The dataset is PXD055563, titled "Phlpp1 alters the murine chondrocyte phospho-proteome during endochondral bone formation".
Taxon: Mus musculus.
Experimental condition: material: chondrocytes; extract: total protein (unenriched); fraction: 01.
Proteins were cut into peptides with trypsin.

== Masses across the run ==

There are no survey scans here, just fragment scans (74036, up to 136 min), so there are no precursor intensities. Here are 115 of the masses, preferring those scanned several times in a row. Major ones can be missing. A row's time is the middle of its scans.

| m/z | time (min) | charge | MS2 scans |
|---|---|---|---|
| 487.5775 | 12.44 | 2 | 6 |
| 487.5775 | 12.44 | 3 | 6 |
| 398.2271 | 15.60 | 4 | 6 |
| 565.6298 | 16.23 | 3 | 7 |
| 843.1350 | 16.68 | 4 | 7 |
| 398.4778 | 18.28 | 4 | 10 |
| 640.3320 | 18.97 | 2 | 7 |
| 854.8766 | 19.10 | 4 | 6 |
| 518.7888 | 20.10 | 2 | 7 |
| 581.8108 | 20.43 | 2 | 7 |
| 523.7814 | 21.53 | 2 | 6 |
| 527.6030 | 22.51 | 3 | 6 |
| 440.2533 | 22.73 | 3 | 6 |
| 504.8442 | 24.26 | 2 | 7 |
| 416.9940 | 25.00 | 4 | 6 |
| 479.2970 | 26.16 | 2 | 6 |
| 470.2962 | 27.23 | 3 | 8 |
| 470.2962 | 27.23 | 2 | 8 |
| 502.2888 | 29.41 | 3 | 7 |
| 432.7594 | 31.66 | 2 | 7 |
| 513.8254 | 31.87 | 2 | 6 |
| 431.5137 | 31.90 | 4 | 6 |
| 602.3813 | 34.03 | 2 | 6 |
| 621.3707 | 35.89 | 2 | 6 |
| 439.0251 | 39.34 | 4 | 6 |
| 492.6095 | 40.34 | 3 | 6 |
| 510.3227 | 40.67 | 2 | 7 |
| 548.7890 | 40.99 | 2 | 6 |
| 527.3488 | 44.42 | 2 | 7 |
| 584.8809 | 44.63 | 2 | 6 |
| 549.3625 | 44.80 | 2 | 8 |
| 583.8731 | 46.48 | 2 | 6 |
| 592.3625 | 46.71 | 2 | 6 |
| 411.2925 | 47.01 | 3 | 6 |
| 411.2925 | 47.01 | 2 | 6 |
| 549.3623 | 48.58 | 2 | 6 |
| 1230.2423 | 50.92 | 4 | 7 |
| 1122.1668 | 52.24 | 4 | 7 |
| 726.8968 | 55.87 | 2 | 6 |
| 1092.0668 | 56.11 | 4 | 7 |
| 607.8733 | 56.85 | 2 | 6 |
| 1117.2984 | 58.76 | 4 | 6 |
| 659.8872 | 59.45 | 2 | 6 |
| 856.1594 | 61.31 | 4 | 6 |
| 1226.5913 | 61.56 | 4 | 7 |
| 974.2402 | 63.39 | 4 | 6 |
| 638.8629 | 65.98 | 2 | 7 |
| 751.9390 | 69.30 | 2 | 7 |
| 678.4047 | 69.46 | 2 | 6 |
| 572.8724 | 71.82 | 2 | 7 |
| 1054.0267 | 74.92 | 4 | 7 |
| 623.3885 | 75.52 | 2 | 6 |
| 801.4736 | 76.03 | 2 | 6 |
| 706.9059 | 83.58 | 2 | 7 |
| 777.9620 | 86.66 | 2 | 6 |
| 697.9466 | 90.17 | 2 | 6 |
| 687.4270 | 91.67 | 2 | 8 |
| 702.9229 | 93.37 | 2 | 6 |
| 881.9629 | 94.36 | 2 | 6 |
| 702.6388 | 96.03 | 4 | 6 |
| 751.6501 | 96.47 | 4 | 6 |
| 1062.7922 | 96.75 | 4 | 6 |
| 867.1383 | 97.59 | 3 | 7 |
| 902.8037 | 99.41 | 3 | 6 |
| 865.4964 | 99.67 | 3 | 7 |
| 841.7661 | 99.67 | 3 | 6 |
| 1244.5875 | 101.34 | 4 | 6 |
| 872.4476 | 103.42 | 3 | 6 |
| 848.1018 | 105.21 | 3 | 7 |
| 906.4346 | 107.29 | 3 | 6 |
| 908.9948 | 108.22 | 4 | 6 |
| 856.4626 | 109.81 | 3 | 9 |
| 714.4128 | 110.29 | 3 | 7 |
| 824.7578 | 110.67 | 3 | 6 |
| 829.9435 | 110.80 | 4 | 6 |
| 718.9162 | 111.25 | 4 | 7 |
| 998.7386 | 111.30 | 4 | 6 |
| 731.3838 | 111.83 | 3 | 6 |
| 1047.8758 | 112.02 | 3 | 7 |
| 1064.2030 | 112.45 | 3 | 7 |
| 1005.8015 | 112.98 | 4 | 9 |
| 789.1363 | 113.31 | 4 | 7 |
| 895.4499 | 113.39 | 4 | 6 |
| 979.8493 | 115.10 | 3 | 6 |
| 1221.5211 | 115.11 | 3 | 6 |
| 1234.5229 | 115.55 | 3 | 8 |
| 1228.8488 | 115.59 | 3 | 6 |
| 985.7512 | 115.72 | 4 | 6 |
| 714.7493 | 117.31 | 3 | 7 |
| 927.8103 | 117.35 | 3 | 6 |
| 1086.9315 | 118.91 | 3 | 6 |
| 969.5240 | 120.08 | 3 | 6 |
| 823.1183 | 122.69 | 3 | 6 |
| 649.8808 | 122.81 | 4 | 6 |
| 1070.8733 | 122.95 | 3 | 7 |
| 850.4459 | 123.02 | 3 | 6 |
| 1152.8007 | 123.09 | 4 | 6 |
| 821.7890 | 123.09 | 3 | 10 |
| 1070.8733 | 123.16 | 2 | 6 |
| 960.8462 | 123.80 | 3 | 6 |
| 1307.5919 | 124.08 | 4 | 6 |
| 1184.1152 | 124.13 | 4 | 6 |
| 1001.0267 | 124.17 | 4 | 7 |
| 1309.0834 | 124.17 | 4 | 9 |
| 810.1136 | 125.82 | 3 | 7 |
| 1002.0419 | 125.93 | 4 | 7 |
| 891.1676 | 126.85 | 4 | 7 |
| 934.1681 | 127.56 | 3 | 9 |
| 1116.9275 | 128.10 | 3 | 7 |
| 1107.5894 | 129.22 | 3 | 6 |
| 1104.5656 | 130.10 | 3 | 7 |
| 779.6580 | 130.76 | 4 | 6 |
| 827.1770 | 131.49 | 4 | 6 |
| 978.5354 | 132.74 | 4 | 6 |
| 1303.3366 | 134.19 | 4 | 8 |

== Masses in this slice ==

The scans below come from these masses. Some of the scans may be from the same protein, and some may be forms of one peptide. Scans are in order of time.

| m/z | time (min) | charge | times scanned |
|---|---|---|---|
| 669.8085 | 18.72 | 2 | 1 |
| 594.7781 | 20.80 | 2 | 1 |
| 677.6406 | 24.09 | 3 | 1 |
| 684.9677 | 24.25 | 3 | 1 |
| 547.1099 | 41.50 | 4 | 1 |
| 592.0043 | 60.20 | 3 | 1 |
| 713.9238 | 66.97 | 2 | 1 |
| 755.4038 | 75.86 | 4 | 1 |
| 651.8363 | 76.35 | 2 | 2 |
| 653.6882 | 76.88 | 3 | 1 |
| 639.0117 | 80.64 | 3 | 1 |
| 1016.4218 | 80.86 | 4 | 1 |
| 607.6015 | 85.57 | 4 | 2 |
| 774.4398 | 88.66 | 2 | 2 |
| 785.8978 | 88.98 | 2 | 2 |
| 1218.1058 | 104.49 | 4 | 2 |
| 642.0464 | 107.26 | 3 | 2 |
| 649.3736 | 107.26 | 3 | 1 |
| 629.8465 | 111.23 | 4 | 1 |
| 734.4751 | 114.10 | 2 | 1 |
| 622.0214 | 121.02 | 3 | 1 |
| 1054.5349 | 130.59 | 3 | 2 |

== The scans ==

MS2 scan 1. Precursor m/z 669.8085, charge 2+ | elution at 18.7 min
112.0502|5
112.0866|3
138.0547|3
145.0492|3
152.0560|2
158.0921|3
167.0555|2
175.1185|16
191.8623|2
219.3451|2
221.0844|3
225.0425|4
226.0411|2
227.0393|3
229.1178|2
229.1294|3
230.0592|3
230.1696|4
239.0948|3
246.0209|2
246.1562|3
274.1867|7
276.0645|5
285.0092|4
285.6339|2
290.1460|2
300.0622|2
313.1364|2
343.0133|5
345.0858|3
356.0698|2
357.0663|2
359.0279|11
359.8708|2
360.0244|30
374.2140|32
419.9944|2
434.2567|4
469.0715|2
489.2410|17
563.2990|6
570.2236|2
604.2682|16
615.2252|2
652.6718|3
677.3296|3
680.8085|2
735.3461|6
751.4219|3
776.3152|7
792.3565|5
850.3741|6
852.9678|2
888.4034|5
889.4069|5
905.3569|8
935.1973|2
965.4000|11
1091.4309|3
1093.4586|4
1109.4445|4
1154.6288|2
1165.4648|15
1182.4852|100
Fragment ions:
* 175.1185 = y1 +R
* 246.1562 = y2 +A
* 374.2140 = y3 +Q
* 489.2410 = y4 +D
* 604.2682 = y5 +D
* 776.3152 = y7 +GD
* 905.3569 = y8 +E
* 434.2567 = b1 +(tmtpro)-E
* 563.2990 = b2 +E
* 735.3461 = b4 +GD
* 850.3741 = b5 +D
* 965.4000 = b6 +D
* 1093.4586 = b7 +Q
* 158.0921 = y1-NH3
* 229.1294 = y2-NH3
* 112.0866 = immonium R-NH3
Interpretation: (tmtpro)-EEGDDDQAR (secure, 99%)
Source protein: WD repeat and HMG-box DNA-binding protein 1 (Wdhd1, P59328)

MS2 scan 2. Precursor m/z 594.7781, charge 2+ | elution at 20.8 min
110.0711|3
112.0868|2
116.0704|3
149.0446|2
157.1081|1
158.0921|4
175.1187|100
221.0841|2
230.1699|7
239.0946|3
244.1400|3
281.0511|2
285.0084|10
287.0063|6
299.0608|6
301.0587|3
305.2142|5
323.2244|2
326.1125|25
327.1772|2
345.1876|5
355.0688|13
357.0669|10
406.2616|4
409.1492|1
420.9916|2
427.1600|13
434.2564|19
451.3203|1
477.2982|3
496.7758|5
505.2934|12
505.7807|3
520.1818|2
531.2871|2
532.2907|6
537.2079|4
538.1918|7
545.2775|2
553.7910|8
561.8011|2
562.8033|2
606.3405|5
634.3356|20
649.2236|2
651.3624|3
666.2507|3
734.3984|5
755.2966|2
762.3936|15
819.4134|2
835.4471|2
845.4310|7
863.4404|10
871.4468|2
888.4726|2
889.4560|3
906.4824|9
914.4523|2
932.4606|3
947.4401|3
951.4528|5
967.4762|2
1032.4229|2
Fragment ions:
* 175.1187 = y1 +R
* 326.1125 = y2 +C(triox)
* 427.1600 = y3 +T
* 755.2966 = y6 +AEQ
* 434.2564 = b1 +(tmtpro)-E
* 505.2934 = b2 +A
* 634.3356 = b3 +E
* 762.3936 = b4 +Q
* 863.4404 = b5 +T
* 157.1081 = y1-H2O
* 158.0921 = y1-NH3
* 409.1492 = y3-H2O
* 537.2079 = y4-H2O
* 538.1918 = y4-NH3
* 666.2507 = y5-H2O
* 845.4310 = b5-H2O
* 406.2616 = a1
* 477.2982 = a2
* 606.3405 = a3
* 734.3984 = a4
* 835.4471 = a5
* 112.0868 = immonium R-NH3
* 305.2142 = tag ion
Interpretation: (tmtpro)-EAEQTC(triox)R (probable, 90%)
Source protein: Nuclear mitotic apparatus protein 1 (Numa1, E9Q7G0)

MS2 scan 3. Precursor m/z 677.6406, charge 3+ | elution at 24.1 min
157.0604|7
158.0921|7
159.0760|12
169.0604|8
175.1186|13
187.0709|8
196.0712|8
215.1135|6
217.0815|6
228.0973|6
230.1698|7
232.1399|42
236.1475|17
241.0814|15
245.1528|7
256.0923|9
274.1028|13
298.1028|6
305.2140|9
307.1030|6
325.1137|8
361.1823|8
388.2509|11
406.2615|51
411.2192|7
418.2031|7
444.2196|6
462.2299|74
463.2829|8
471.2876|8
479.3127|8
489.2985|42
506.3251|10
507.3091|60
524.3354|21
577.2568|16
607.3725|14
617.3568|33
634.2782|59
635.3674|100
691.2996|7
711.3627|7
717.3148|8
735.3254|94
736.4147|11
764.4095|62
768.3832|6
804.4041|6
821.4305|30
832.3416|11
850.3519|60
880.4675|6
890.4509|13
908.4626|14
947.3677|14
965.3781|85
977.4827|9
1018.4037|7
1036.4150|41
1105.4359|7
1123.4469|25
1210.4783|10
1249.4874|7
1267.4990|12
Fragment ions:
* 175.1186 = y1 +R
* 232.1399 = y2 +G
* 361.1823 = y3 +E
* 462.2299 = y4 +T
* 577.2568 = y5 +D
* 634.2782 = y6 +G
* 735.3254 = y7 +T
* 850.3519 = y8 +D
* 965.3781 = y9 +D
* 1036.4150 = y10 +A
* 1123.4469 = y11 +S
* 1210.4783 = y12 +S
* 1267.4990 = y13 +G
* 406.2615 = b1 +(tmtpro)-T
* 507.3091 = b2 +T
* 635.3674 = b3 +Q
* 764.4095 = b4 +E
* 821.4305 = b5 +G
* 908.4626 = b6 +S
* 158.0921 = y1-NH3
* 215.1135 = y2-NH3
* 444.2196 = y4-H2O
* 717.3148 = y7-H2O
* 832.3416 = y8-H2O
* 947.3677 = y9-H2O
* 1018.4037 = y10-H2O
* 1105.4359 = y11-H2O
* 1249.4874 = y13-H2O
* 489.2985 = b2-H2O
* 617.3568 = b3-H2O
* 804.4041 = b5-NH3
* 890.4509 = b6-H2O
* 977.4827 = b7-H2O
* 479.3127 = a2
* 607.3725 = a3
* 736.4147 = a4
* 880.4675 = a6
* 159.0760 = int(SA)
* 169.0604 = int(EG-H2O)
* 187.0709 = int(EG)
* 217.0815 = int(DT)
* 256.0923 = int(EGS-H2O)
* 274.1028 = int(EGS)
* 305.2140 = tag ion
Interpretation: (tmtpro)-TTQEGSSADDTGDTEGR (secure, 99%)
Source protein: Transcriptional regulator ATRX (Atrx, Q61687)

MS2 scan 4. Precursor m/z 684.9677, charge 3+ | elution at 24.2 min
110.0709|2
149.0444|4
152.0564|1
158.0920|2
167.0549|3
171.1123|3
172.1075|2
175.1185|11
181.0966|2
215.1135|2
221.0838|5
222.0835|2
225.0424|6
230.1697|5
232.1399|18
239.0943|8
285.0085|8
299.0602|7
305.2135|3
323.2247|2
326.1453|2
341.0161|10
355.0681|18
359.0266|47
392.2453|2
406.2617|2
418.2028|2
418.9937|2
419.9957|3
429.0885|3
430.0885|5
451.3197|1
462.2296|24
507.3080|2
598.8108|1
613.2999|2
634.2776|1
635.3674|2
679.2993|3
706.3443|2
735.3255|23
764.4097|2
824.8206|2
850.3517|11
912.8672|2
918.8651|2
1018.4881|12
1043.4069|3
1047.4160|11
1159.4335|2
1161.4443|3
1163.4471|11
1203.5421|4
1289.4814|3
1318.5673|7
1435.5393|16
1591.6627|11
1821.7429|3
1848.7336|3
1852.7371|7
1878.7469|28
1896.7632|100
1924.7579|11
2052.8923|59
Relative to scan 3, this peptide measures about 21.98 Da heavier. The peaks in common include scan 3's b3, b4, y1, y2, y4, y6, y7 and y8. Moved by the same mass: that scan's y13 to 1289.4814.
Fragment ions:
* 175.1185 = y1 +R
* 232.1399 = y2 +G
* 181.0966 = y3++ +E
* 462.2296 = y4 +T
* 634.2776 = y6 +GD
* 735.3255 = y7 +T
* 850.3517 = y8 +D
* 1289.4814 = y13
* 406.2617 = b1 +(tmtpro)-T
* 507.3080 = b2 +T
* 635.3674 = b3 +Q
* 764.4097 = b4 +E
* 1203.5421 = b9
* 1318.5673 = b10 +D
* 1591.6627 = b13 +TGD
* 1821.7429 = b15 +TE
* 158.0920 = y1-NH3
* 215.1135 = y2-NH3
* 2052.8923 = prec
* 305.2135 = tag ion
Interpretation: (tmtpro)-TTQEGSSADDTGDTEGR and a sodium ion in place of a proton (+21.982 Da), position not fixed by the fragments (probable, 90%)
Source protein: Transcriptional regulator ATRX (Atrx, Q61687)

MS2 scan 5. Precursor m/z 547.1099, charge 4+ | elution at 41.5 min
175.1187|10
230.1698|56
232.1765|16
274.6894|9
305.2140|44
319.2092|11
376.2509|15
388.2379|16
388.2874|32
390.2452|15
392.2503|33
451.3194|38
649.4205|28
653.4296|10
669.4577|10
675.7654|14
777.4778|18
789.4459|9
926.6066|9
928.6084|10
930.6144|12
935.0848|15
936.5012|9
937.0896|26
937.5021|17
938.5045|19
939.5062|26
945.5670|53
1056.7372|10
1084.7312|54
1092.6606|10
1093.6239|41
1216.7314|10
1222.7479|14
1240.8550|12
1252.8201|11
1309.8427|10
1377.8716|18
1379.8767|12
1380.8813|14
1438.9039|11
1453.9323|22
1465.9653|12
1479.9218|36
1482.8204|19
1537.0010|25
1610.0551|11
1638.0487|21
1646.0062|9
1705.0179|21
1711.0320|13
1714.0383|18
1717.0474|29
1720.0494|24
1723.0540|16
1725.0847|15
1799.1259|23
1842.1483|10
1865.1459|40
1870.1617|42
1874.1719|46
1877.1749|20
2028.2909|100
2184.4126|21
Fragment ions:
* 451.3194 = y1 +K(tmtpro)
* 274.6894 = y2++ +P
* 649.4205 = y3 +T
* 777.4778 = y5 +GA
* 945.5670 = y7 +PA
* 1377.8716 = y8 +K(tmtpro)
* 376.2509 = b1 +(tmtpro)-A
* 1240.8550 = b3 +K(tmtpro)K(tmtpro)
* 669.4577 = b4++ +P
* 1465.9653 = b6 +AG
* 1537.0010 = b7 +A
* 1638.0487 = b8 +T
* 1610.0551 = a8
* 305.2140 = tag ion
Interpretation: (tmtpro)-AK(tmtpro)K(tmtpro)PAGATPK(tmtpro) (secure, 99%)
Source protein: Histone H1.5 (H1-5, P43276)

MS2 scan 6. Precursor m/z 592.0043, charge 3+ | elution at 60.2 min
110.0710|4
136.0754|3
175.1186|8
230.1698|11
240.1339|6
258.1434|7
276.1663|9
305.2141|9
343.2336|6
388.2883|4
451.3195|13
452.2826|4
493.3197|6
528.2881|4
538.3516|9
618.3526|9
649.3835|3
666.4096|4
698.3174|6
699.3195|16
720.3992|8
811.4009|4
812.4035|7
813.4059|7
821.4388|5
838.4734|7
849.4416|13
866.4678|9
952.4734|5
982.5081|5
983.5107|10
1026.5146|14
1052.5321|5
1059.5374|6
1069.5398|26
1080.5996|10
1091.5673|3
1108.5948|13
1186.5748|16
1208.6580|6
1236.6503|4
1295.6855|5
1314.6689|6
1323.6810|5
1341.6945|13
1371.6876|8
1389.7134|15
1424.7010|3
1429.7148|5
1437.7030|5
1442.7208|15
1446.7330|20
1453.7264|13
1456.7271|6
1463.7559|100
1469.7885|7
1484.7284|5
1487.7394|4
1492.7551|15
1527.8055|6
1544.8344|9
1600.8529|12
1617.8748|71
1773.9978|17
Fragment ions:
* 451.3195 = y1 +K(tmtpro)
* 538.3516 = y2 +S
* 666.4096 = y3 +Q
* 452.2826 = b1 +(tmtpro)-F
* 866.4678 = b4 +REE
* 1108.5948 = b6 +LE
* 1236.6503 = b7 +Q
* 1323.6810 = b8 +S
* 649.3835 = y3-NH3
* 720.3992 = b3-NH3
* 849.4416 = b4-NH3
* 1091.5673 = b6-NH3
* 838.4734 = a4
* 1080.5996 = a6
* 1208.6580 = a7
* 1295.6855 = a8
* 1773.9978 = prec
* 305.2141 = tag ion
Interpretation: (tmtpro)-FREELEQSK(tmtpro) (probable, 90%)
Source protein: Nuclear mitotic apparatus protein 1 (Numa1, E9Q7G0)

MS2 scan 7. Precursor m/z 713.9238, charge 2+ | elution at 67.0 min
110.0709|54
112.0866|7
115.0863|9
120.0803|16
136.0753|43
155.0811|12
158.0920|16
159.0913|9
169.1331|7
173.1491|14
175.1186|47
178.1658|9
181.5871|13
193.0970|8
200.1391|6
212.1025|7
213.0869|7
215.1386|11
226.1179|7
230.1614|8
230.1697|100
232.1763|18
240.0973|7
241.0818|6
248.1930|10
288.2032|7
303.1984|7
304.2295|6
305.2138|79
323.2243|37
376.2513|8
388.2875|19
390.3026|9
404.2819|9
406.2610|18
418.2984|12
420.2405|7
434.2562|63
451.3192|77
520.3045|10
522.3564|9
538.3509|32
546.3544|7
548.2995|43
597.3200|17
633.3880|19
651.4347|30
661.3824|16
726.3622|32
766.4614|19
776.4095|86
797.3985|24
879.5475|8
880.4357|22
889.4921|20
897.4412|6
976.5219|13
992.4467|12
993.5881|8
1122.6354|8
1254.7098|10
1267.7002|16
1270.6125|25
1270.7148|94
Fragment ions:
* 451.3192 = y1 +K(tmtpro)
* 538.3509 = y2 +S
* 651.4347 = y3 +L
* 766.4614 = y4 +D
* 879.5475 = y5 +L
* 993.5881 = y6 +N
* 434.2562 = b1 +(tmtpro)-E
* 548.2995 = b2 +N
* 661.3824 = b3 +L
* 776.4095 = b4 +D
* 889.4921 = b5 +L
* 976.5219 = b6 +S
* 406.2610 = a1
* 520.3045 = a2
* 633.3880 = a3
* 305.2138 = tag ion
Interpretation: (tmtpro)-ENLDLSK(tmtpro) (secure, 99%)
Source protein: WD repeat and HMG-box DNA-binding protein 1 (Wdhd1, P59328) (or a close relative)

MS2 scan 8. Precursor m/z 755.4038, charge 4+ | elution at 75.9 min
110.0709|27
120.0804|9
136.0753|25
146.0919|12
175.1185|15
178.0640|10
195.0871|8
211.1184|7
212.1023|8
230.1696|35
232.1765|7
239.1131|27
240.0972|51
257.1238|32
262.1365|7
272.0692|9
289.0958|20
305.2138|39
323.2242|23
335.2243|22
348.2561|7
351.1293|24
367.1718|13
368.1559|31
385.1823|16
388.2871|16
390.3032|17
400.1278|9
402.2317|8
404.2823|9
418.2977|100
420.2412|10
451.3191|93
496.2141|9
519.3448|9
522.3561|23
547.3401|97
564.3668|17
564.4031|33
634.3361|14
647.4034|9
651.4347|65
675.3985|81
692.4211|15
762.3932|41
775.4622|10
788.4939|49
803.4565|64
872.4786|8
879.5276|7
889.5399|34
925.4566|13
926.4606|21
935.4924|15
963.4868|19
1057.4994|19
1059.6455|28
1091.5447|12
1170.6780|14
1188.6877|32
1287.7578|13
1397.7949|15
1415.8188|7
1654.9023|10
Fragment ions:
* 451.3191 = y1 +K(tmtpro)
* 564.4031 = y2 +L
* 651.4347 = y3 +S
* 788.4939 = y4 +H
* 889.5399 = y5 +T
* 1059.6455 = y7 +GL
* 1188.6877 = y8 +E
* 1287.7578 = y9 +V
* 1415.8188 = y10 +Q
* 418.2977 = b1 +(tmtpro)-L
* 547.3401 = b2 +E
* 675.3985 = b3 +Q
* 803.4565 = b4 +Q
* 963.4868 = b5 +C(cam)
* 1091.5447 = b6 +Q
* 1170.6780 = y8-H2O
* 1397.7949 = y10-H2O
* 1654.9023 = y12-NH3
* 390.3032 = a1
* 519.3448 = a2
* 647.4034 = a3
* 775.4622 = a4
* 935.4924 = a5
* 211.1184 = int(TH-CO)
* 239.1131 = int(TH)
* 257.1238 = int(QQ)
* 289.0958 = int(QC(cam))
* 385.1823 = int(QQQ)
* 110.0709 = immonium H
* 305.2138 = tag ion
Interpretation: (tmtpro)-LEQQC(cam)QQQQQQVEGLTHSLK(tmtpro) (secure, 99%)
Source protein: Nuclear mitotic apparatus protein 1 (Numa1, E9Q7G0)

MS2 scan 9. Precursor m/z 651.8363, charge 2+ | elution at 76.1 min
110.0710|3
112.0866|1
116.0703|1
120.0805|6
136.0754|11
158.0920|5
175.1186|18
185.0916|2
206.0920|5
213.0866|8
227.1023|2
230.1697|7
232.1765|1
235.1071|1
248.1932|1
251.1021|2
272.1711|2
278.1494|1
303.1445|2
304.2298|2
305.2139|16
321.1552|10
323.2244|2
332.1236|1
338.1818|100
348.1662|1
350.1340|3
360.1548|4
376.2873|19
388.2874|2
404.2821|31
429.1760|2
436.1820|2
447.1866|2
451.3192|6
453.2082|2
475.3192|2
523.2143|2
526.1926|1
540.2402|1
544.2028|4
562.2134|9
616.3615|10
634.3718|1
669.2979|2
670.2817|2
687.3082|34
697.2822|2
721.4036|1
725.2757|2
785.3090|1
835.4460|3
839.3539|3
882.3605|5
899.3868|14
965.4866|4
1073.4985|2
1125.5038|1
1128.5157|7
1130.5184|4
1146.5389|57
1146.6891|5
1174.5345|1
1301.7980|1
Fragment ions:
* 175.1186 = y1 +R
* 338.1818 = y2 +Y
* 453.2082 = y3 +D
* 540.2402 = y4 +S
* 687.3082 = y5 +F
* 899.3868 = y7 +PD
* 404.2821 = b1 +(tmtpro)-V
* 616.3615 = b3 +PD
* 965.4866 = b6 +FSD
* 158.0920 = y1-NH3
* 321.1552 = y2-NH3
* 436.1820 = y3-NH3
* 523.2143 = y4-NH3
* 669.2979 = y5-H2O
* 670.2817 = y5-NH3
* 785.3090 = y6-NH3
* 882.3605 = y7-NH3
* 376.2873 = a1
* 185.0916 = int(PD-CO)
* 213.0866 = int(PD)
* 235.1071 = int(FS)
* 332.1236 = int(DFS-H2O)
* 350.1340 = int(DFS)
* 360.1548 = int(PDF)
* 447.1866 = int(PDFS)
* 562.2134 = int(PDFSD)
* 725.2757 = int(PDFSDY)
* 112.0866 = immonium R-NH3
* 120.0805 = immonium F
* 136.0754 = immonium Y
* 305.2139 = tag ion
Interpretation: (tmtpro)-VPDFSDYR (secure, 99%)
Source protein: Cytochrome b-c1 complex subunit Rieske, mitochondrial (Uqcrfs1, Q9CR68)

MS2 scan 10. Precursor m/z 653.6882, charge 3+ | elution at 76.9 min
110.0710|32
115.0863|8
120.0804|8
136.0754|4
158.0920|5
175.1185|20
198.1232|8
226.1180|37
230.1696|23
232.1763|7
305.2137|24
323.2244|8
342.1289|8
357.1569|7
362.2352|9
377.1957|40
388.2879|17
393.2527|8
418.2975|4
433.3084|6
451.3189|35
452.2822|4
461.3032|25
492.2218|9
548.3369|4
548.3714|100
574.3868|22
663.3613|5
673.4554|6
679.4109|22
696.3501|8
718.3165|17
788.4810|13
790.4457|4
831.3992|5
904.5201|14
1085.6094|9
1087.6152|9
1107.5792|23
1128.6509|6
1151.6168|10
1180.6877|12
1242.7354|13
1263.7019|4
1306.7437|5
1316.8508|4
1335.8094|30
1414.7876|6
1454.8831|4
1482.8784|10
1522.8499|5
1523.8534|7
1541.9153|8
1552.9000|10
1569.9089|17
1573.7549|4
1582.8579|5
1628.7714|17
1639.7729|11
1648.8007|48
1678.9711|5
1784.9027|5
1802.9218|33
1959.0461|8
Fragment ions:
* 175.1185 = y1 +R
* 377.1957 = y3 +MA
* 492.2218 = y4 +D
* 718.3165 = y6 +PE
* 831.3992 = y7 +L
* 1263.7019 = y8 +K(tmtpro)
* 452.2822 = b1 +(tmtpro)-F
* 696.3501 = b3 +ED
* 1128.6509 = b4 +K(tmtpro)
* 1582.8579 = b8
* 158.0920 = y1-NH3
* 1959.0461 = prec
* 120.0804 = immonium F
* 305.2137 = tag ion
Interpretation: (tmtpro)-FEDK(tmtpro)LPEDMAR (probable, 90%)
Source protein: Serine/threonine-protein kinase MRCK beta (Cdc42bpb, Q7TT50)
Probably co-isolated: (tmtpro)-GVIVDK(tmtpro)DFSHPQMPK(tmtpro) [z=4] - y1 451.3189, b2 461.3032, y2 548.3714, b3 574.3868, b4 673.4554, y3 679.4109, b5 788.4810, y5 904.5201, b7 1335.8094, b8 1482.8784, b9 1569.9089

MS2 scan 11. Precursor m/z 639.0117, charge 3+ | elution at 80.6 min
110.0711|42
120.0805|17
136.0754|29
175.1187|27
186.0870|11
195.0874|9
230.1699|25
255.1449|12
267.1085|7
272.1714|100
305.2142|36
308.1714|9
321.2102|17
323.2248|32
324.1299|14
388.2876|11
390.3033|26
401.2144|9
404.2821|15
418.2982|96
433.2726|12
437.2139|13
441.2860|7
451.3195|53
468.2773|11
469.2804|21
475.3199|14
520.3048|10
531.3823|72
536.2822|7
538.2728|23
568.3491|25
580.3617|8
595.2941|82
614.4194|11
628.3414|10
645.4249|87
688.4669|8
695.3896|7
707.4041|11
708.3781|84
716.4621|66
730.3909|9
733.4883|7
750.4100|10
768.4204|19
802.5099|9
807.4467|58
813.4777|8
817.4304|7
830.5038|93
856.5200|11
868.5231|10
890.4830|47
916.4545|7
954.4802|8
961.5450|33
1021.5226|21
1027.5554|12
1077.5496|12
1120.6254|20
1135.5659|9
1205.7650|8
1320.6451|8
Fragment ions:
* 175.1187 = y1 +R
* 272.1714 = y2 +P
* 401.2144 = y3 +E
* 538.2728 = y4 +H
* 595.2941 = y5 +G
* 708.3781 = y6 +L
* 807.4467 = y7 +V
* 954.4802 = y8 +M(ox)
* 418.2982 = b1 +(tmtpro)-L
* 531.3823 = b2 +I
* 645.4249 = b3 +N
* 716.4621 = b4 +A
* 830.5038 = b5 +N
* 961.5450 = b6 +M
* 255.1449 = y2-NH3
* 890.4830 = y8-CH4SO
* 1021.5226 = y9-CH4SO
* 1135.5659 = y10-CH4SO
* 1320.6451 = y12-CH4SO
* 813.4777 = b5-NH3
* 390.3033 = a1
* 688.4669 = a4
* 802.5099 = a5
* 186.0870 = int(NA)
* 195.0874 = int(GH)
* 267.1085 = int(HE)
* 308.1714 = int(LGH)
* 324.1299 = int(GHE)
* 437.2139 = int(LGHE)
* 110.0711 = immonium H
* 305.2142 = tag ion
Interpretation: (tmtpro)-LINANMM(ox)VLGHEPR (secure, 99%)
Source protein: 26S proteasome non-ATPase regulatory subunit 14 (Psmd14, O35593)

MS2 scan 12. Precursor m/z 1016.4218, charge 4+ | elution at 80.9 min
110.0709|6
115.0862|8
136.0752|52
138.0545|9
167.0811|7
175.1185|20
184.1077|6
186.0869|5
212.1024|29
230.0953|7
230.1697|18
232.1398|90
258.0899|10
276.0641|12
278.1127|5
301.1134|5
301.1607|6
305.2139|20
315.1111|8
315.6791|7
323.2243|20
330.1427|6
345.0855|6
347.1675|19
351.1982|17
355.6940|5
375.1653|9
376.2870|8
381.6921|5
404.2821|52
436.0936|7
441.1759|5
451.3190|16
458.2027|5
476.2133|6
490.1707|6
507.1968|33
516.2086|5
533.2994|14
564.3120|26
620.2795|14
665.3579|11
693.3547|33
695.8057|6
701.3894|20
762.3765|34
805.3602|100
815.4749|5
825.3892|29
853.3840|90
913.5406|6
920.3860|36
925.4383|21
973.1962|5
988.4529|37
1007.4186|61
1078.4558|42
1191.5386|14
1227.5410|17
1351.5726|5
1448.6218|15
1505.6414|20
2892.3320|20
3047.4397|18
Fragment ions:
* 175.1185 = y1 +R
* 232.1398 = y2 +G
* 347.1675 = y3 +N(deam)
* 507.1968 = y4 +C(cam)
* 620.2795 = y5 +I
* 805.3602 = y7 +GQ
* 404.2821 = b1 +(tmtpro)-V
* 564.3120 = b2 +C(cam)
* 693.3547 = b3 +E
* 853.3840 = b4 +C(cam)
* 1227.5410 = b7 +YPN
* 330.1427 = y3-NH3
* 490.1707 = y4-NH3
* 376.2870 = a1
* 665.3579 = a3
* 825.3892 = a4
* 184.1077 = int(PN-CO)
* 186.0869 = int(GQ)
* 212.1024 = int(PN)
* 230.0953 = int(PC(cam)-CO)
* 258.0899 = int(PC(cam))
* 276.0641 = int(C(cam)D)
* 278.1127 = int(NY)
* 315.1111 = int(GPC(cam))
* 375.1653 = int(YPN)
* 436.0936 = int(C(cam)DC(cam))
* 476.2133 = int(PNYT)
* 136.0752 = immonium Y
* 305.2139 = tag ion
Interpretation: (tmtpro)-VC(cam)EC(cam)YPNYTGSAC(cam)DC(cam)SLDTGPC(cam)LASNGQIC(cam)N(deam)GR via the M+1 peak (probable, 90%)
Source protein: Integrin beta-1 (Itgb1, P09055)

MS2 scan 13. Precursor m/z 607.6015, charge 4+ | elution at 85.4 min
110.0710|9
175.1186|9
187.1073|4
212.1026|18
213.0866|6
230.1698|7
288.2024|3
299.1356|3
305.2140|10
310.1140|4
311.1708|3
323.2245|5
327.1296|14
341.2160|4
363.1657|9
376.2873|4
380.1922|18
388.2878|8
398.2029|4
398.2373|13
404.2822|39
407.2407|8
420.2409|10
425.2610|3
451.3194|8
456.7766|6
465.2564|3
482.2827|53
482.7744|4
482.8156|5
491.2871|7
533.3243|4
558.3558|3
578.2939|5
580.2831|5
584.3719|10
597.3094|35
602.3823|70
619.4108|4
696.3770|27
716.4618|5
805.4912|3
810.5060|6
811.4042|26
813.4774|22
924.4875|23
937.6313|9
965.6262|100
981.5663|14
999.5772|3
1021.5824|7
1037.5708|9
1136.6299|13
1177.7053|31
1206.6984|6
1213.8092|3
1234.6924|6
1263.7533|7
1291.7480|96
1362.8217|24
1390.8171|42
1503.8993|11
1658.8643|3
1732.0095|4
Fragment ions:
* 175.1186 = y1 +R
* 288.2024 = y2 +I
* 425.2610 = y3 +H
* 482.2827 = y4 +G
* 597.3094 = y5 +N(deam)
* 696.3770 = y6 +V
* 811.4042 = y7 +D
* 924.4875 = y8 +L
* 1037.5708 = y9 +L
* 1136.6299 = y10 +V
* 420.2409 = b1 +(tmtpro)-D
* 533.3243 = b2 +I
* 965.6262 = b3 +K(tmtpro)
* 1177.7053 = b5 +PD
* 1291.7480 = b6 +N
* 1390.8171 = b7 +V
* 1503.8993 = b8 +L
* 1732.0095 = b10 +LD
* 465.2564 = y4-NH3
* 580.2831 = y5-NH3
* 937.6313 = a3
* 1263.7533 = a6
* 1362.8217 = a7
* 213.0866 = int(PD)
* 310.1140 = int(N(deam)GH)
* 327.1296 = int(PDN)
* 110.0710 = immonium H
* 305.2140 = tag ion
Interpretation: (tmtpro)-DIK(tmtpro)PDNVLLDVN(deam)GHIR (secure, 99%)
Source protein: Serine/threonine-protein kinase MRCK beta (Cdc42bpb, Q7TT50)

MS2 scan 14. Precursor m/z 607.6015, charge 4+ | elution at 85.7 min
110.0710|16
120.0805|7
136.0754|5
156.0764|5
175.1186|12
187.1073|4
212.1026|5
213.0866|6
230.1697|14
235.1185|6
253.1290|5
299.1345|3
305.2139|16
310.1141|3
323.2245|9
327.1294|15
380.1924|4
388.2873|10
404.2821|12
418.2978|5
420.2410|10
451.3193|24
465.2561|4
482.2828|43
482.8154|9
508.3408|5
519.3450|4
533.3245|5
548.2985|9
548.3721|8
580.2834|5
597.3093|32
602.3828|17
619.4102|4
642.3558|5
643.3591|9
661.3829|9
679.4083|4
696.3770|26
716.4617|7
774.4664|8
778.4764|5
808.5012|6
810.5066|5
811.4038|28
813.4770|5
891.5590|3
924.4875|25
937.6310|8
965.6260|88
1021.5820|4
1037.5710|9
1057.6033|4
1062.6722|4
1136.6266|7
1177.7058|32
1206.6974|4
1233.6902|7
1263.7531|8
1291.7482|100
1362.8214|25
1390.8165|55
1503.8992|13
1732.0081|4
Same precursor as scan 13 and at about the same time. Recurring here: that scan's b10, y1, y4, y5, y6, y7, y8 and y9.
Fragment ions:
* 175.1186 = y1 +R
* 482.2828 = y4 +GHI
* 597.3093 = y5 +N(deam)
* 696.3770 = y6 +V
* 811.4038 = y7 +D
* 924.4875 = y8 +L
* 1037.5710 = y9 +L
* 420.2410 = b1 +(tmtpro)-D
* 533.3245 = b2 +I
* 965.6260 = b3 +K(tmtpro)
* 1062.6722 = b4 +P
* 1177.7058 = b5 +D
* 1291.7482 = b6 +N
* 1390.8165 = b7 +V
* 1503.8992 = b8 +L
* 1732.0081 = b10 +LD
* 465.2561 = y4-NH3
* 580.2834 = y5-NH3
* 937.6310 = a3
* 1263.7531 = a6
* 1362.8214 = a7
* 213.0866 = int(PD)
* 310.1141 = int(N(deam)GH)
* 327.1294 = int(PDN)
* 110.0710 = immonium H
* 305.2139 = tag ion
Interpretation: (tmtpro)-DIK(tmtpro)PDNVLLDVN(deam)GHIR (secure, 99%)
Source protein: Serine/threonine-protein kinase MRCK beta (Cdc42bpb, Q7TT50)

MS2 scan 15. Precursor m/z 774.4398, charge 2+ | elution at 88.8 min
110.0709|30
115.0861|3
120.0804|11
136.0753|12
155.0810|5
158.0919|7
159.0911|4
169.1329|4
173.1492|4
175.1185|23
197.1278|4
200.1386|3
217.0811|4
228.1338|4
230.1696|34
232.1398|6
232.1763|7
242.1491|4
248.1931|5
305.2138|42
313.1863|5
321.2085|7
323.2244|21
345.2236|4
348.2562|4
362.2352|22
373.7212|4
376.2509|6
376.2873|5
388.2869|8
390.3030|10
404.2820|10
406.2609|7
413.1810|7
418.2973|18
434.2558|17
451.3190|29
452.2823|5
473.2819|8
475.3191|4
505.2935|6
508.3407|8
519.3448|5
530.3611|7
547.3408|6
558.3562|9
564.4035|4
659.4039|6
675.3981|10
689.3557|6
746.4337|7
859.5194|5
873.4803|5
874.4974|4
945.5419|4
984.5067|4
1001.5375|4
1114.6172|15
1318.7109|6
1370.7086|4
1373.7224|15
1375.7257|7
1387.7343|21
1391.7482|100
Fragment ions:
* 175.1185 = y1 +R
* 232.1398 = y2 +G
* 345.2236 = y3 +L
* 473.2819 = y4 +Q
* 689.3557 = y6 +SE
* 873.4803 = y8 +AL
* 1001.5375 = y9 +Q
* 1114.6172 = y10 +L
* 434.2558 = b1 +(tmtpro)-E
* 547.3408 = b2 +L
* 675.3981 = b3 +Q
* 746.4337 = b4 +A
* 859.5194 = b5 +L
* 158.0919 = y1-NH3
* 984.5067 = y9-NH3
* 406.2609 = a1
* 519.3448 = a2
* 313.1863 = int(LQA)
* 305.2138 = tag ion
Interpretation: (tmtpro)-ELQALSEQLGR (secure, 99%)
Source protein: Ran-binding protein 10 (Ranbp10, Q6VN19)

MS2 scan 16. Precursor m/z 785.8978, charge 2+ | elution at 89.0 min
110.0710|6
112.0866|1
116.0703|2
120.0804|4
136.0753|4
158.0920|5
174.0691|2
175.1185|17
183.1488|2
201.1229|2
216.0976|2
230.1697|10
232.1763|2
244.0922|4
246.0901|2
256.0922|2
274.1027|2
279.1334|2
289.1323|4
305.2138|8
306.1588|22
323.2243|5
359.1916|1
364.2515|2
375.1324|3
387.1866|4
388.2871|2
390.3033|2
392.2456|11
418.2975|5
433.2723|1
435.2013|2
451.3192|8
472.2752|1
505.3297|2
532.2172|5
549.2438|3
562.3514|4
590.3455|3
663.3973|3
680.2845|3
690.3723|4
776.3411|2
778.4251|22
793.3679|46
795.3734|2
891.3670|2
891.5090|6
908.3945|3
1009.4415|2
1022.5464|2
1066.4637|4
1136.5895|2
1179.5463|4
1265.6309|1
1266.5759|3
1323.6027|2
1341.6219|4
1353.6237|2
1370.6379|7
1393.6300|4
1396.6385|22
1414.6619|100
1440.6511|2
Fragment ions:
* 175.1185 = y1 +R
* 306.1588 = y2 +M
* 435.2013 = y3 +E
* 549.2438 = y4 +N
* 680.2845 = y5 +M
* 793.3679 = y6 +L
* 908.3945 = y7 +D
* 1009.4415 = y8 +T
* 1066.4637 = y9 +G
* 1179.5463 = y10 +L
* 392.2456 = b1 +(tmtpro)-S
* 505.3297 = b2 +L
* 562.3514 = b3 +G
* 663.3973 = b4 +T
* 778.4251 = b5 +D
* 891.5090 = b6 +L
* 1022.5464 = b7 +M
* 1136.5895 = b8 +N
* 1265.6309 = b9 +E
* 158.0920 = y1-NH3
* 289.1323 = y2-NH3
* 532.2172 = y4-NH3
* 776.3411 = y6-NH3
* 891.3670 = y7-NH3
* 364.2515 = a1
* 216.0976 = int(NE-CO)
* 244.0922 = int(NE)
* 246.0901 = int(MN)
* 256.0922 = int(GTD-H2O)
* 274.1027 = int(GTD)
* 375.1324 = int(MNE)
* 387.1866 = int(LGTD)
* 112.0866 = immonium R-NH3
* 305.2138 = tag ion
Interpretation: (tmtpro)-SLGTDLMNEMR (secure, 99%)
Source protein: Integrin beta-1 (Itgb1, P09055)

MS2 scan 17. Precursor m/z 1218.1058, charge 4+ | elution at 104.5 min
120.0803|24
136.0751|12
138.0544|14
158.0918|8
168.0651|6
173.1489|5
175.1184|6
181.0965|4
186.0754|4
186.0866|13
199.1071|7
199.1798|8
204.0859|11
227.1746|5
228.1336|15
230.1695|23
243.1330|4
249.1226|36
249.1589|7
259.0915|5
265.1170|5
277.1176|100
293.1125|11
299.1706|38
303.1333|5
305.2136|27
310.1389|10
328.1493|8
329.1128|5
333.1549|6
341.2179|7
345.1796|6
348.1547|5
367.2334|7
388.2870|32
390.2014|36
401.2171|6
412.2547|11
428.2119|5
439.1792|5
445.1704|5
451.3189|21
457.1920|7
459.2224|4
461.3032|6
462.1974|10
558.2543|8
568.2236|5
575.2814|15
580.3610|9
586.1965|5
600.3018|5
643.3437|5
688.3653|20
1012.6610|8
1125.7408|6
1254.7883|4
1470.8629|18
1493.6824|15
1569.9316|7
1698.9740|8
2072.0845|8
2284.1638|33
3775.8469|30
Fragment ions:
* 451.3189 = y1 +K(tmtpro)
* 580.3610 = y2 +E
* 1012.6610 = y3 +K(tmtpro)
* 1125.7408 = y4 +L
* 1254.7883 = y5 +E
* 1470.8629 = y7 +SE
* 1569.9316 = y8 +V
* 1698.9740 = y9 +E
* 2072.0845 = y12 +EED
* 2284.1638 = y14 +PD
* 277.1176 = b2 +FE
* 390.2014 = b3 +I
* 688.3653 = b6 +INA
* 600.3018 = b5-NH3
* 249.1226 = a2
* 158.0918 = int(NA-CO)
* 181.0965 = int(PT-H2O)
* 186.0866 = int(NA)
* 199.1071 = int(PT)
* 199.1798 = int(II-CO)
* 227.1746 = int(II)
* 228.1336 = int(IN)
* 243.1330 = int(EI)
* 259.0915 = int(EE)
* 265.1170 = int(YE-CO)
* 293.1125 = int(YE)
* 299.1706 = int(INA)
* 310.1389 = int(EPT-H2O)
* 328.1493 = int(EPT)
* 341.2179 = int(IIN)
* 412.2547 = int(IINA)
* 457.1920 = int(EPTE)
* 586.1965 = int(PDEED)
* 120.0803 = immonium F
* 136.0751 = immonium Y
* 305.2136 = tag ion
Interpretation: FEIINAIYEPTEEEC(cam)EWK(tmtpro)PDEEDEVSEELK(tmtpro)EK(tmtpro) (probable, 90%)
Source protein: Nucleosome assembly protein 1-like 1 (Nap1l1, P28656)

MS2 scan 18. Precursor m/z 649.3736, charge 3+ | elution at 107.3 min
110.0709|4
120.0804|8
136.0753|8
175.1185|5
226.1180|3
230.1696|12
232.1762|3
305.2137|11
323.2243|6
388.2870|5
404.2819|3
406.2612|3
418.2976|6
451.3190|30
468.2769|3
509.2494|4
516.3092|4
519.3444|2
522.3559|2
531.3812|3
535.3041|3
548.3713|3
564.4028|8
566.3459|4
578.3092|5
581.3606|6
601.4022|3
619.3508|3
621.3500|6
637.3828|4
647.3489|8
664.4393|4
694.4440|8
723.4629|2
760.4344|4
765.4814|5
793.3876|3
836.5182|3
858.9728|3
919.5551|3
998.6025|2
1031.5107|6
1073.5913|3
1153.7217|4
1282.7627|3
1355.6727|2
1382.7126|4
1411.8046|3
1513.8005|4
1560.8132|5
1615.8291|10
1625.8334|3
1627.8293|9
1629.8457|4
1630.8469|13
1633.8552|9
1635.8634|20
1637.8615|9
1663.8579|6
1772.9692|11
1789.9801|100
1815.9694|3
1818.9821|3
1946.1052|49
Fragment ions: -
Interpretation: unassigned

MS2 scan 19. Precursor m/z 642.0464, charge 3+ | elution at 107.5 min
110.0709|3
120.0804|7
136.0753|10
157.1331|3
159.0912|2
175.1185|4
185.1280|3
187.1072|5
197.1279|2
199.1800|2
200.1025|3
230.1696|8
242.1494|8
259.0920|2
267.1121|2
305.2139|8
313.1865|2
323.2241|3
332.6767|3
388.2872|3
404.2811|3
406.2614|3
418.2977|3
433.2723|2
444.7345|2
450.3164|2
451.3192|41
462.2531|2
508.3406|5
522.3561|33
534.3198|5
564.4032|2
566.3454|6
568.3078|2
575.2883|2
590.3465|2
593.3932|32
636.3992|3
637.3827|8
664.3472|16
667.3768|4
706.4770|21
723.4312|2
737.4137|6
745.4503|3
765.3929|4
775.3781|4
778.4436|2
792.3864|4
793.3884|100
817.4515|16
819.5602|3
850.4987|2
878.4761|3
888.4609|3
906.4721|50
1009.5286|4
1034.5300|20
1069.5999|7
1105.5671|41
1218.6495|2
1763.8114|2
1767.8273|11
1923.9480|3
Fragment ions:
* 451.3192 = y1 +K(tmtpro)
* 522.3561 = y2 +A
* 593.3932 = y3 +A
* 706.4770 = y4 +L
* 819.5602 = y5 +I
* 406.2614 = b1 +(tmtpro)-T
* 664.3472 = b3 +EE
* 793.3884 = b4 +E
* 906.4721 = b5 +L
* 1034.5300 = b6 +Q
* 1105.5671 = b7 +A
* 1218.6495 = b8 +I
* 775.3781 = b4-H2O
* 888.4609 = b5-H2O
* 765.3929 = a4
* 878.4761 = a5
* 157.1331 = int(AI-CO)
* 185.1280 = int(AI)
* 200.1025 = int(QA)
* 242.1494 = int(LQ)
* 259.0920 = int(EE)
* 313.1865 = int(LQA)
* 305.2139 = tag ion
Interpretation: (tmtpro)-TEEELQAILAAK(tmtpro) (secure, 99%)
Source protein: Suppressor of SWI4 1 homolog (Ppan, Q91YU8)

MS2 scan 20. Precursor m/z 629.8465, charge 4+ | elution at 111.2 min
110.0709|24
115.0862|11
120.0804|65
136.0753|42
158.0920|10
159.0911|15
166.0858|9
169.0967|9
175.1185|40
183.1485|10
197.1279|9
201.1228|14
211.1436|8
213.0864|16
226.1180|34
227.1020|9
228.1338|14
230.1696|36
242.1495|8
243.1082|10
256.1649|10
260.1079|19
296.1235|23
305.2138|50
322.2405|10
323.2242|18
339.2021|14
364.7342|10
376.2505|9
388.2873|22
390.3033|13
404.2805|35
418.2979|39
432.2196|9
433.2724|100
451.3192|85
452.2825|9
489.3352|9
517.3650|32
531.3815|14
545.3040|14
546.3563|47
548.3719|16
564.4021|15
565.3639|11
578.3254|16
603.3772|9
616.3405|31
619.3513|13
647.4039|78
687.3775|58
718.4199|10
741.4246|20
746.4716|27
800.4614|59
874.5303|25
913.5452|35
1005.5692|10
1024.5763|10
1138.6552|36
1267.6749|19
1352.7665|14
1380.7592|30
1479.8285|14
Fragment ions:
* 175.1185 = y1 +R
* 432.2196 = y3 +QE
* 545.3040 = y4 +L
* 616.3405 = y5 +A
* 687.3775 = y6 +A
* 800.4614 = y7 +L
* 913.5452 = y8 +I
* 1138.6552 = y10 +PQ
* 1380.7592 = y12 +QN
* 433.2724 = b1 +(tmtpro)-Q
* 546.3563 = b2 +L
* 647.4039 = b3 +T
* 746.4716 = b4 +V
* 874.5303 = b5 +Q
* 1005.5692 = b6 +M
* 158.0920 = y1-NH3
* 1024.5763 = y9-NH3
* 201.1228 = int(TV)
* 226.1180 = int(PQ)
* 228.1338 = int(VQ)
* 242.1495 = int(QI)
* 243.1082 = int(QN)
* 256.1649 = int(LAA)
* 260.1079 = int(QM)
* 339.2021 = int(PQI)
* 452.2825 = int(PQIL)
* 305.2138 = tag ion
Interpretation: (tmtpro)-QLTVQMMQNPQILAALQER (secure, 99%)
Source protein: Nucleosome assembly protein 1-like 1 (Nap1l1, P28656)

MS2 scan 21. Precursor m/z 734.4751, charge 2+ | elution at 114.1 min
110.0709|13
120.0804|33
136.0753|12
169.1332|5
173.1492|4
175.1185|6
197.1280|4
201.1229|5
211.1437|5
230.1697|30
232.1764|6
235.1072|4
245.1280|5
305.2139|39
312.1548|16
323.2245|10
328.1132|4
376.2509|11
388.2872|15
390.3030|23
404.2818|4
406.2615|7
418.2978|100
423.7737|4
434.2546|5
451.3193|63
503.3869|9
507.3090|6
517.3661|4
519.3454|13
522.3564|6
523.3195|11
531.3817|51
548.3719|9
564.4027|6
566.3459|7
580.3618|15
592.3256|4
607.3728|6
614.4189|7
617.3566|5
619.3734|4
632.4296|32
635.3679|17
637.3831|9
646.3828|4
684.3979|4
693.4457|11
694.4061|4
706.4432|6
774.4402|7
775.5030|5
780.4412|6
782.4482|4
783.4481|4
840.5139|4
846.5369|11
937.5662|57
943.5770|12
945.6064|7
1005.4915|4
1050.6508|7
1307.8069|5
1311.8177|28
Fragment ions:
* 451.3193 = y1 +K(tmtpro)
* 580.3618 = y2 +E
* 693.4457 = y3 +L
* 840.5139 = y4 +F
* 937.5662 = y5 +P
* 1050.6508 = y6 +I
* 418.2978 = b1 +(tmtpro)-L
* 531.3817 = b2 +I
* 775.5030 = b4 +PF
* 390.3030 = a1
* 503.3869 = a2
* 211.1437 = int(IP)
* 245.1280 = int(PF)
* 120.0804 = immonium F
* 305.2139 = tag ion
Interpretation: (tmtpro)-LIPFLEK(tmtpro) (secure, 99%)
Source protein: CTD small phosphatase-like protein 2 (Ctdspl2, Q8BG15)

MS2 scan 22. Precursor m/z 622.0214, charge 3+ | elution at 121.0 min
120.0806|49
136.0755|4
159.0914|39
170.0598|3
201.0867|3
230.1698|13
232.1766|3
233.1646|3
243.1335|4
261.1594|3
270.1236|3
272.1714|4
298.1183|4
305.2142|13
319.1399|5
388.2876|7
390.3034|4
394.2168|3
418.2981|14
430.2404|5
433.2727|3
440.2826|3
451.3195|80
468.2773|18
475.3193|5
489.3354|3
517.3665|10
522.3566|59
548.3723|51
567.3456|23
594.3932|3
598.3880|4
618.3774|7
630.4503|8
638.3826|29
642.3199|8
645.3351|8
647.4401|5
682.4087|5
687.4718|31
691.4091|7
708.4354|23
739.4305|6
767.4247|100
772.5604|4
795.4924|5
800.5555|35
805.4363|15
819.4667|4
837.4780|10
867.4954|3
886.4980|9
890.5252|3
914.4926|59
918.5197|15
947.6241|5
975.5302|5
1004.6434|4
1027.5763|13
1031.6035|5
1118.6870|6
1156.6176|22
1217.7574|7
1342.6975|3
Fragment ions:
* 451.3195 = y1 +K(tmtpro)
* 522.3566 = y2 +A
* 708.4354 = y3 +W
* 837.4780 = y4 +E
* 468.2773 = b1 +(tmtpro)-Y
* 567.3456 = b2 +V
* 638.3826 = b3 +A
* 767.4247 = b4 +E
* 914.4926 = b5 +F
* 1027.5763 = b6 +L
* 1156.6176 = b7 +E
* 1342.6975 = b8 +W
* 691.4091 = y3-NH3
* 819.4667 = y4-H2O
* 440.2826 = a1
* 739.4305 = a4
* 886.4980 = a5
* 201.0867 = int(AE)
* 233.1646 = int(FL-CO)
* 243.1335 = int(LE)
* 261.1594 = int(FL)
* 120.0806 = immonium F
* 136.0755 = immonium Y
* 159.0914 = immonium W
* 305.2142 = tag ion
Interpretation: (tmtpro)-YVAEFLEWAK(tmtpro) (secure, 99%)
Source protein: Serine/threonine-protein kinase MRCK beta (Cdc42bpb, Q7TT50)

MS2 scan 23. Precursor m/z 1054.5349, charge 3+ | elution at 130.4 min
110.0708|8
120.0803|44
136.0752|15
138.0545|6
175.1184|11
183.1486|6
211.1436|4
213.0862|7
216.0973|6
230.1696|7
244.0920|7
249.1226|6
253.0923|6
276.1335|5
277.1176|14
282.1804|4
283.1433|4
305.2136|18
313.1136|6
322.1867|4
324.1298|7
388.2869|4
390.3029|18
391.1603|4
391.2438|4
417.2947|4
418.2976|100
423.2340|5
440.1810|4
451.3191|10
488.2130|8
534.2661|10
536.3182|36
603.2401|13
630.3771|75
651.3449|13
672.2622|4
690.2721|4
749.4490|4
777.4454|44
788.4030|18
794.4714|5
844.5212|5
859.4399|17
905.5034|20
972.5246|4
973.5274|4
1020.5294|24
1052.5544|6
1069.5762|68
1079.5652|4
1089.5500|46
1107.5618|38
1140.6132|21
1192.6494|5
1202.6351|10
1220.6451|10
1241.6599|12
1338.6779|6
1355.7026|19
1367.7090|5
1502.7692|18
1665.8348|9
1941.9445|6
Fragment ions:
* 175.1184 = y1 +R
* 322.1867 = y2 +F
* 423.2340 = y3 +T
* 536.3182 = y4 +L
* 651.3449 = y5 +D
* 788.4030 = y6 +H
* 859.4399 = y7 +A
* 972.5246 = y8 +L
* 1069.5762 = y9 +P
* 1140.6132 = y10 +A
* 1241.6599 = y11 +T
* 1355.7026 = y12 +N
* 1502.7692 = y13 +F
* 1665.8348 = y14 +Y
* 1941.9445 = y16 +FE
* 418.2976 = b1 +(tmtpro)-L
* 630.3771 = b3 +PD
* 777.4454 = b4 +F
* 905.5034 = b5 +Q
* 1020.5294 = b6 +D
* 1107.5618 = b7 +S
* 1220.6451 = b8 +I
* 1367.7090 = b9 +F
* 1052.5544 = y9-NH3
* 1338.6779 = y12-NH3
* 1089.5500 = b7-H2O
* 1202.6351 = b8-H2O
* 390.3029 = a1
* 749.4490 = a4
* 1079.5652 = a7
* 1192.6494 = a8
* 183.1486 = int(PL-CO)
* 211.1436 = int(PL)
* 213.0862 = int(PD)
* 216.0973 = int(NT)
* 244.0920 = int(QD)
* 249.1226 = int(TF)
* 253.0923 = int(HD)
* 276.1335 = int(FQ)
* 277.1176 = int(FE)
* 282.1804 = int(APL)
* 324.1298 = int(AHD)
* 391.1603 = int(DFQ)
* 440.1810 = int(FEY)
* 488.2130 = int(PDFQ)
* 534.2661 = int(PLAHD)
* 603.2401 = int(PDFQD)
* 690.2721 = int(PDFQDS)
* 110.0708 = immonium H
* 120.0803 = immonium F
* 136.0752 = immonium Y
* 305.2136 = tag ion
* 973.5274 = y8 isotope
Interpretation: (tmtpro)-LPDFQDSIFEYFNTAPLAHDLTFR (secure, 99%)
Source protein: Serine/threonine-protein kinase MRCK beta (Cdc42bpb, Q7TT50)

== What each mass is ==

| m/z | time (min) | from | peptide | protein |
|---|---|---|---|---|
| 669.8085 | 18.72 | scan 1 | (tmtpro)-EEGDDDQAR | Wdhd1 |
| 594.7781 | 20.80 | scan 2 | (tmtpro)-EAEQTC(triox)R | Numa1 |
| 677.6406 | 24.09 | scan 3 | (tmtpro)-TTQEGSSADDTGDTEGR | Atrx |
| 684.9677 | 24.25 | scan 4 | (tmtpro)-TTQEGSSADDTGDTEGR with a sodium ion in place of a proton (+21.982 Da); the site is not settled | Atrx |
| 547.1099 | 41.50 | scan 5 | (tmtpro)-AK(tmtpro)K(tmtpro)PAGATPK(tmtpro) | H1-5 |
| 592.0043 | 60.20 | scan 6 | (tmtpro)-FREELEQSK(tmtpro) | Numa1 |
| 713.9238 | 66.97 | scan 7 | (tmtpro)-ENLDLSK(tmtpro) | Wdhd1 (or a close relative) |
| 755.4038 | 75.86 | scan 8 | (tmtpro)-LEQQC(cam)QQQQQQVEGLTHSLK(tmtpro) | Numa1 |
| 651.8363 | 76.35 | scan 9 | (tmtpro)-VPDFSDYR | Uqcrfs1 |
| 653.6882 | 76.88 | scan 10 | (tmtpro)-FEDK(tmtpro)LPEDMAR | Cdc42bpb |
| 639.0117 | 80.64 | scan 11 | (tmtpro)-LINANMM(ox)VLGHEPR | Psmd14 |
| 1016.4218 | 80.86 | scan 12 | (tmtpro)-VC(cam)EC(cam)YPNYTGSAC(cam)DC(cam)SLDTGPC(cam)LASNGQIC(cam)N(deam)GR via the M+1 peak | Itgb1 |
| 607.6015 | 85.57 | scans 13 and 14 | (tmtpro)-DIK(tmtpro)PDNVLLDVN(deam)GHIR | Cdc42bpb |
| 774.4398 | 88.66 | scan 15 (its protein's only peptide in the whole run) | (tmtpro)-ELQALSEQLGR | Ranbp10 (rests on one peptide) |
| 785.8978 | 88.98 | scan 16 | (tmtpro)-SLGTDLMNEMR | Itgb1 |
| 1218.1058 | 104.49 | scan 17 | FEIINAIYEPTEEEC(cam)EWK(tmtpro)PDEEDEVSEELK(tmtpro)EK(tmtpro) | Nap1l1 |
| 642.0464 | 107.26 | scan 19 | (tmtpro)-TEEELQAILAAK(tmtpro) | Ppan |
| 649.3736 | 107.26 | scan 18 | unknown | - |
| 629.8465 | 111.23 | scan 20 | (tmtpro)-QLTVQMMQNPQILAALQER | Nap1l1 |
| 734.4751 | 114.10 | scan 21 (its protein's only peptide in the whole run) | (tmtpro)-LIPFLEK(tmtpro) | Ctdspl2 (rests on one peptide) |
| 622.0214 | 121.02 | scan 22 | (tmtpro)-YVAEFLEWAK(tmtpro) | Cdc42bpb |
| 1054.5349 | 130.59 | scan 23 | (tmtpro)-LPDFQDSIFEYFNTAPLAHDLTFR | Cdc42bpb |

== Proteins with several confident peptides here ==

- Scans 1 and 7: 2 peptides of WD repeat and HMG-box DNA-binding protein 1 (Wdhd1, P59328). These scans cover residues 391-399 and 1091-1097 of its 1117 residues. 1 of the peptides could also come from a close relative.
- Scans 2, 6 and 8: 3 peptides of Nuclear mitotic apparatus protein 1 (Numa1, E9Q7G0). These scans cover residues 1128-1147, 1377-1385 and 1650-1656 of its 2094 residues.
- Scans 10, 13, 14, 22 and 23: 4 peptides of Serine/threonine-protein kinase MRCK beta (Cdc42bpb, Q7TT50). These scans cover residues 51-60, 168-178, 200-215 and 944-967 of its 1713 residues.
- Scans 12 and 16: 2 peptides of Integrin beta-1 (Itgb1, P09055). These scans cover residues 164-174 and 578-610 of its 798 residues.
- Scans 17 and 20: 2 peptides of Nucleosome assembly protein 1-like 1 (Nap1l1, P28656). These scans cover residues 37-55 and 118-149 of its 391 residues.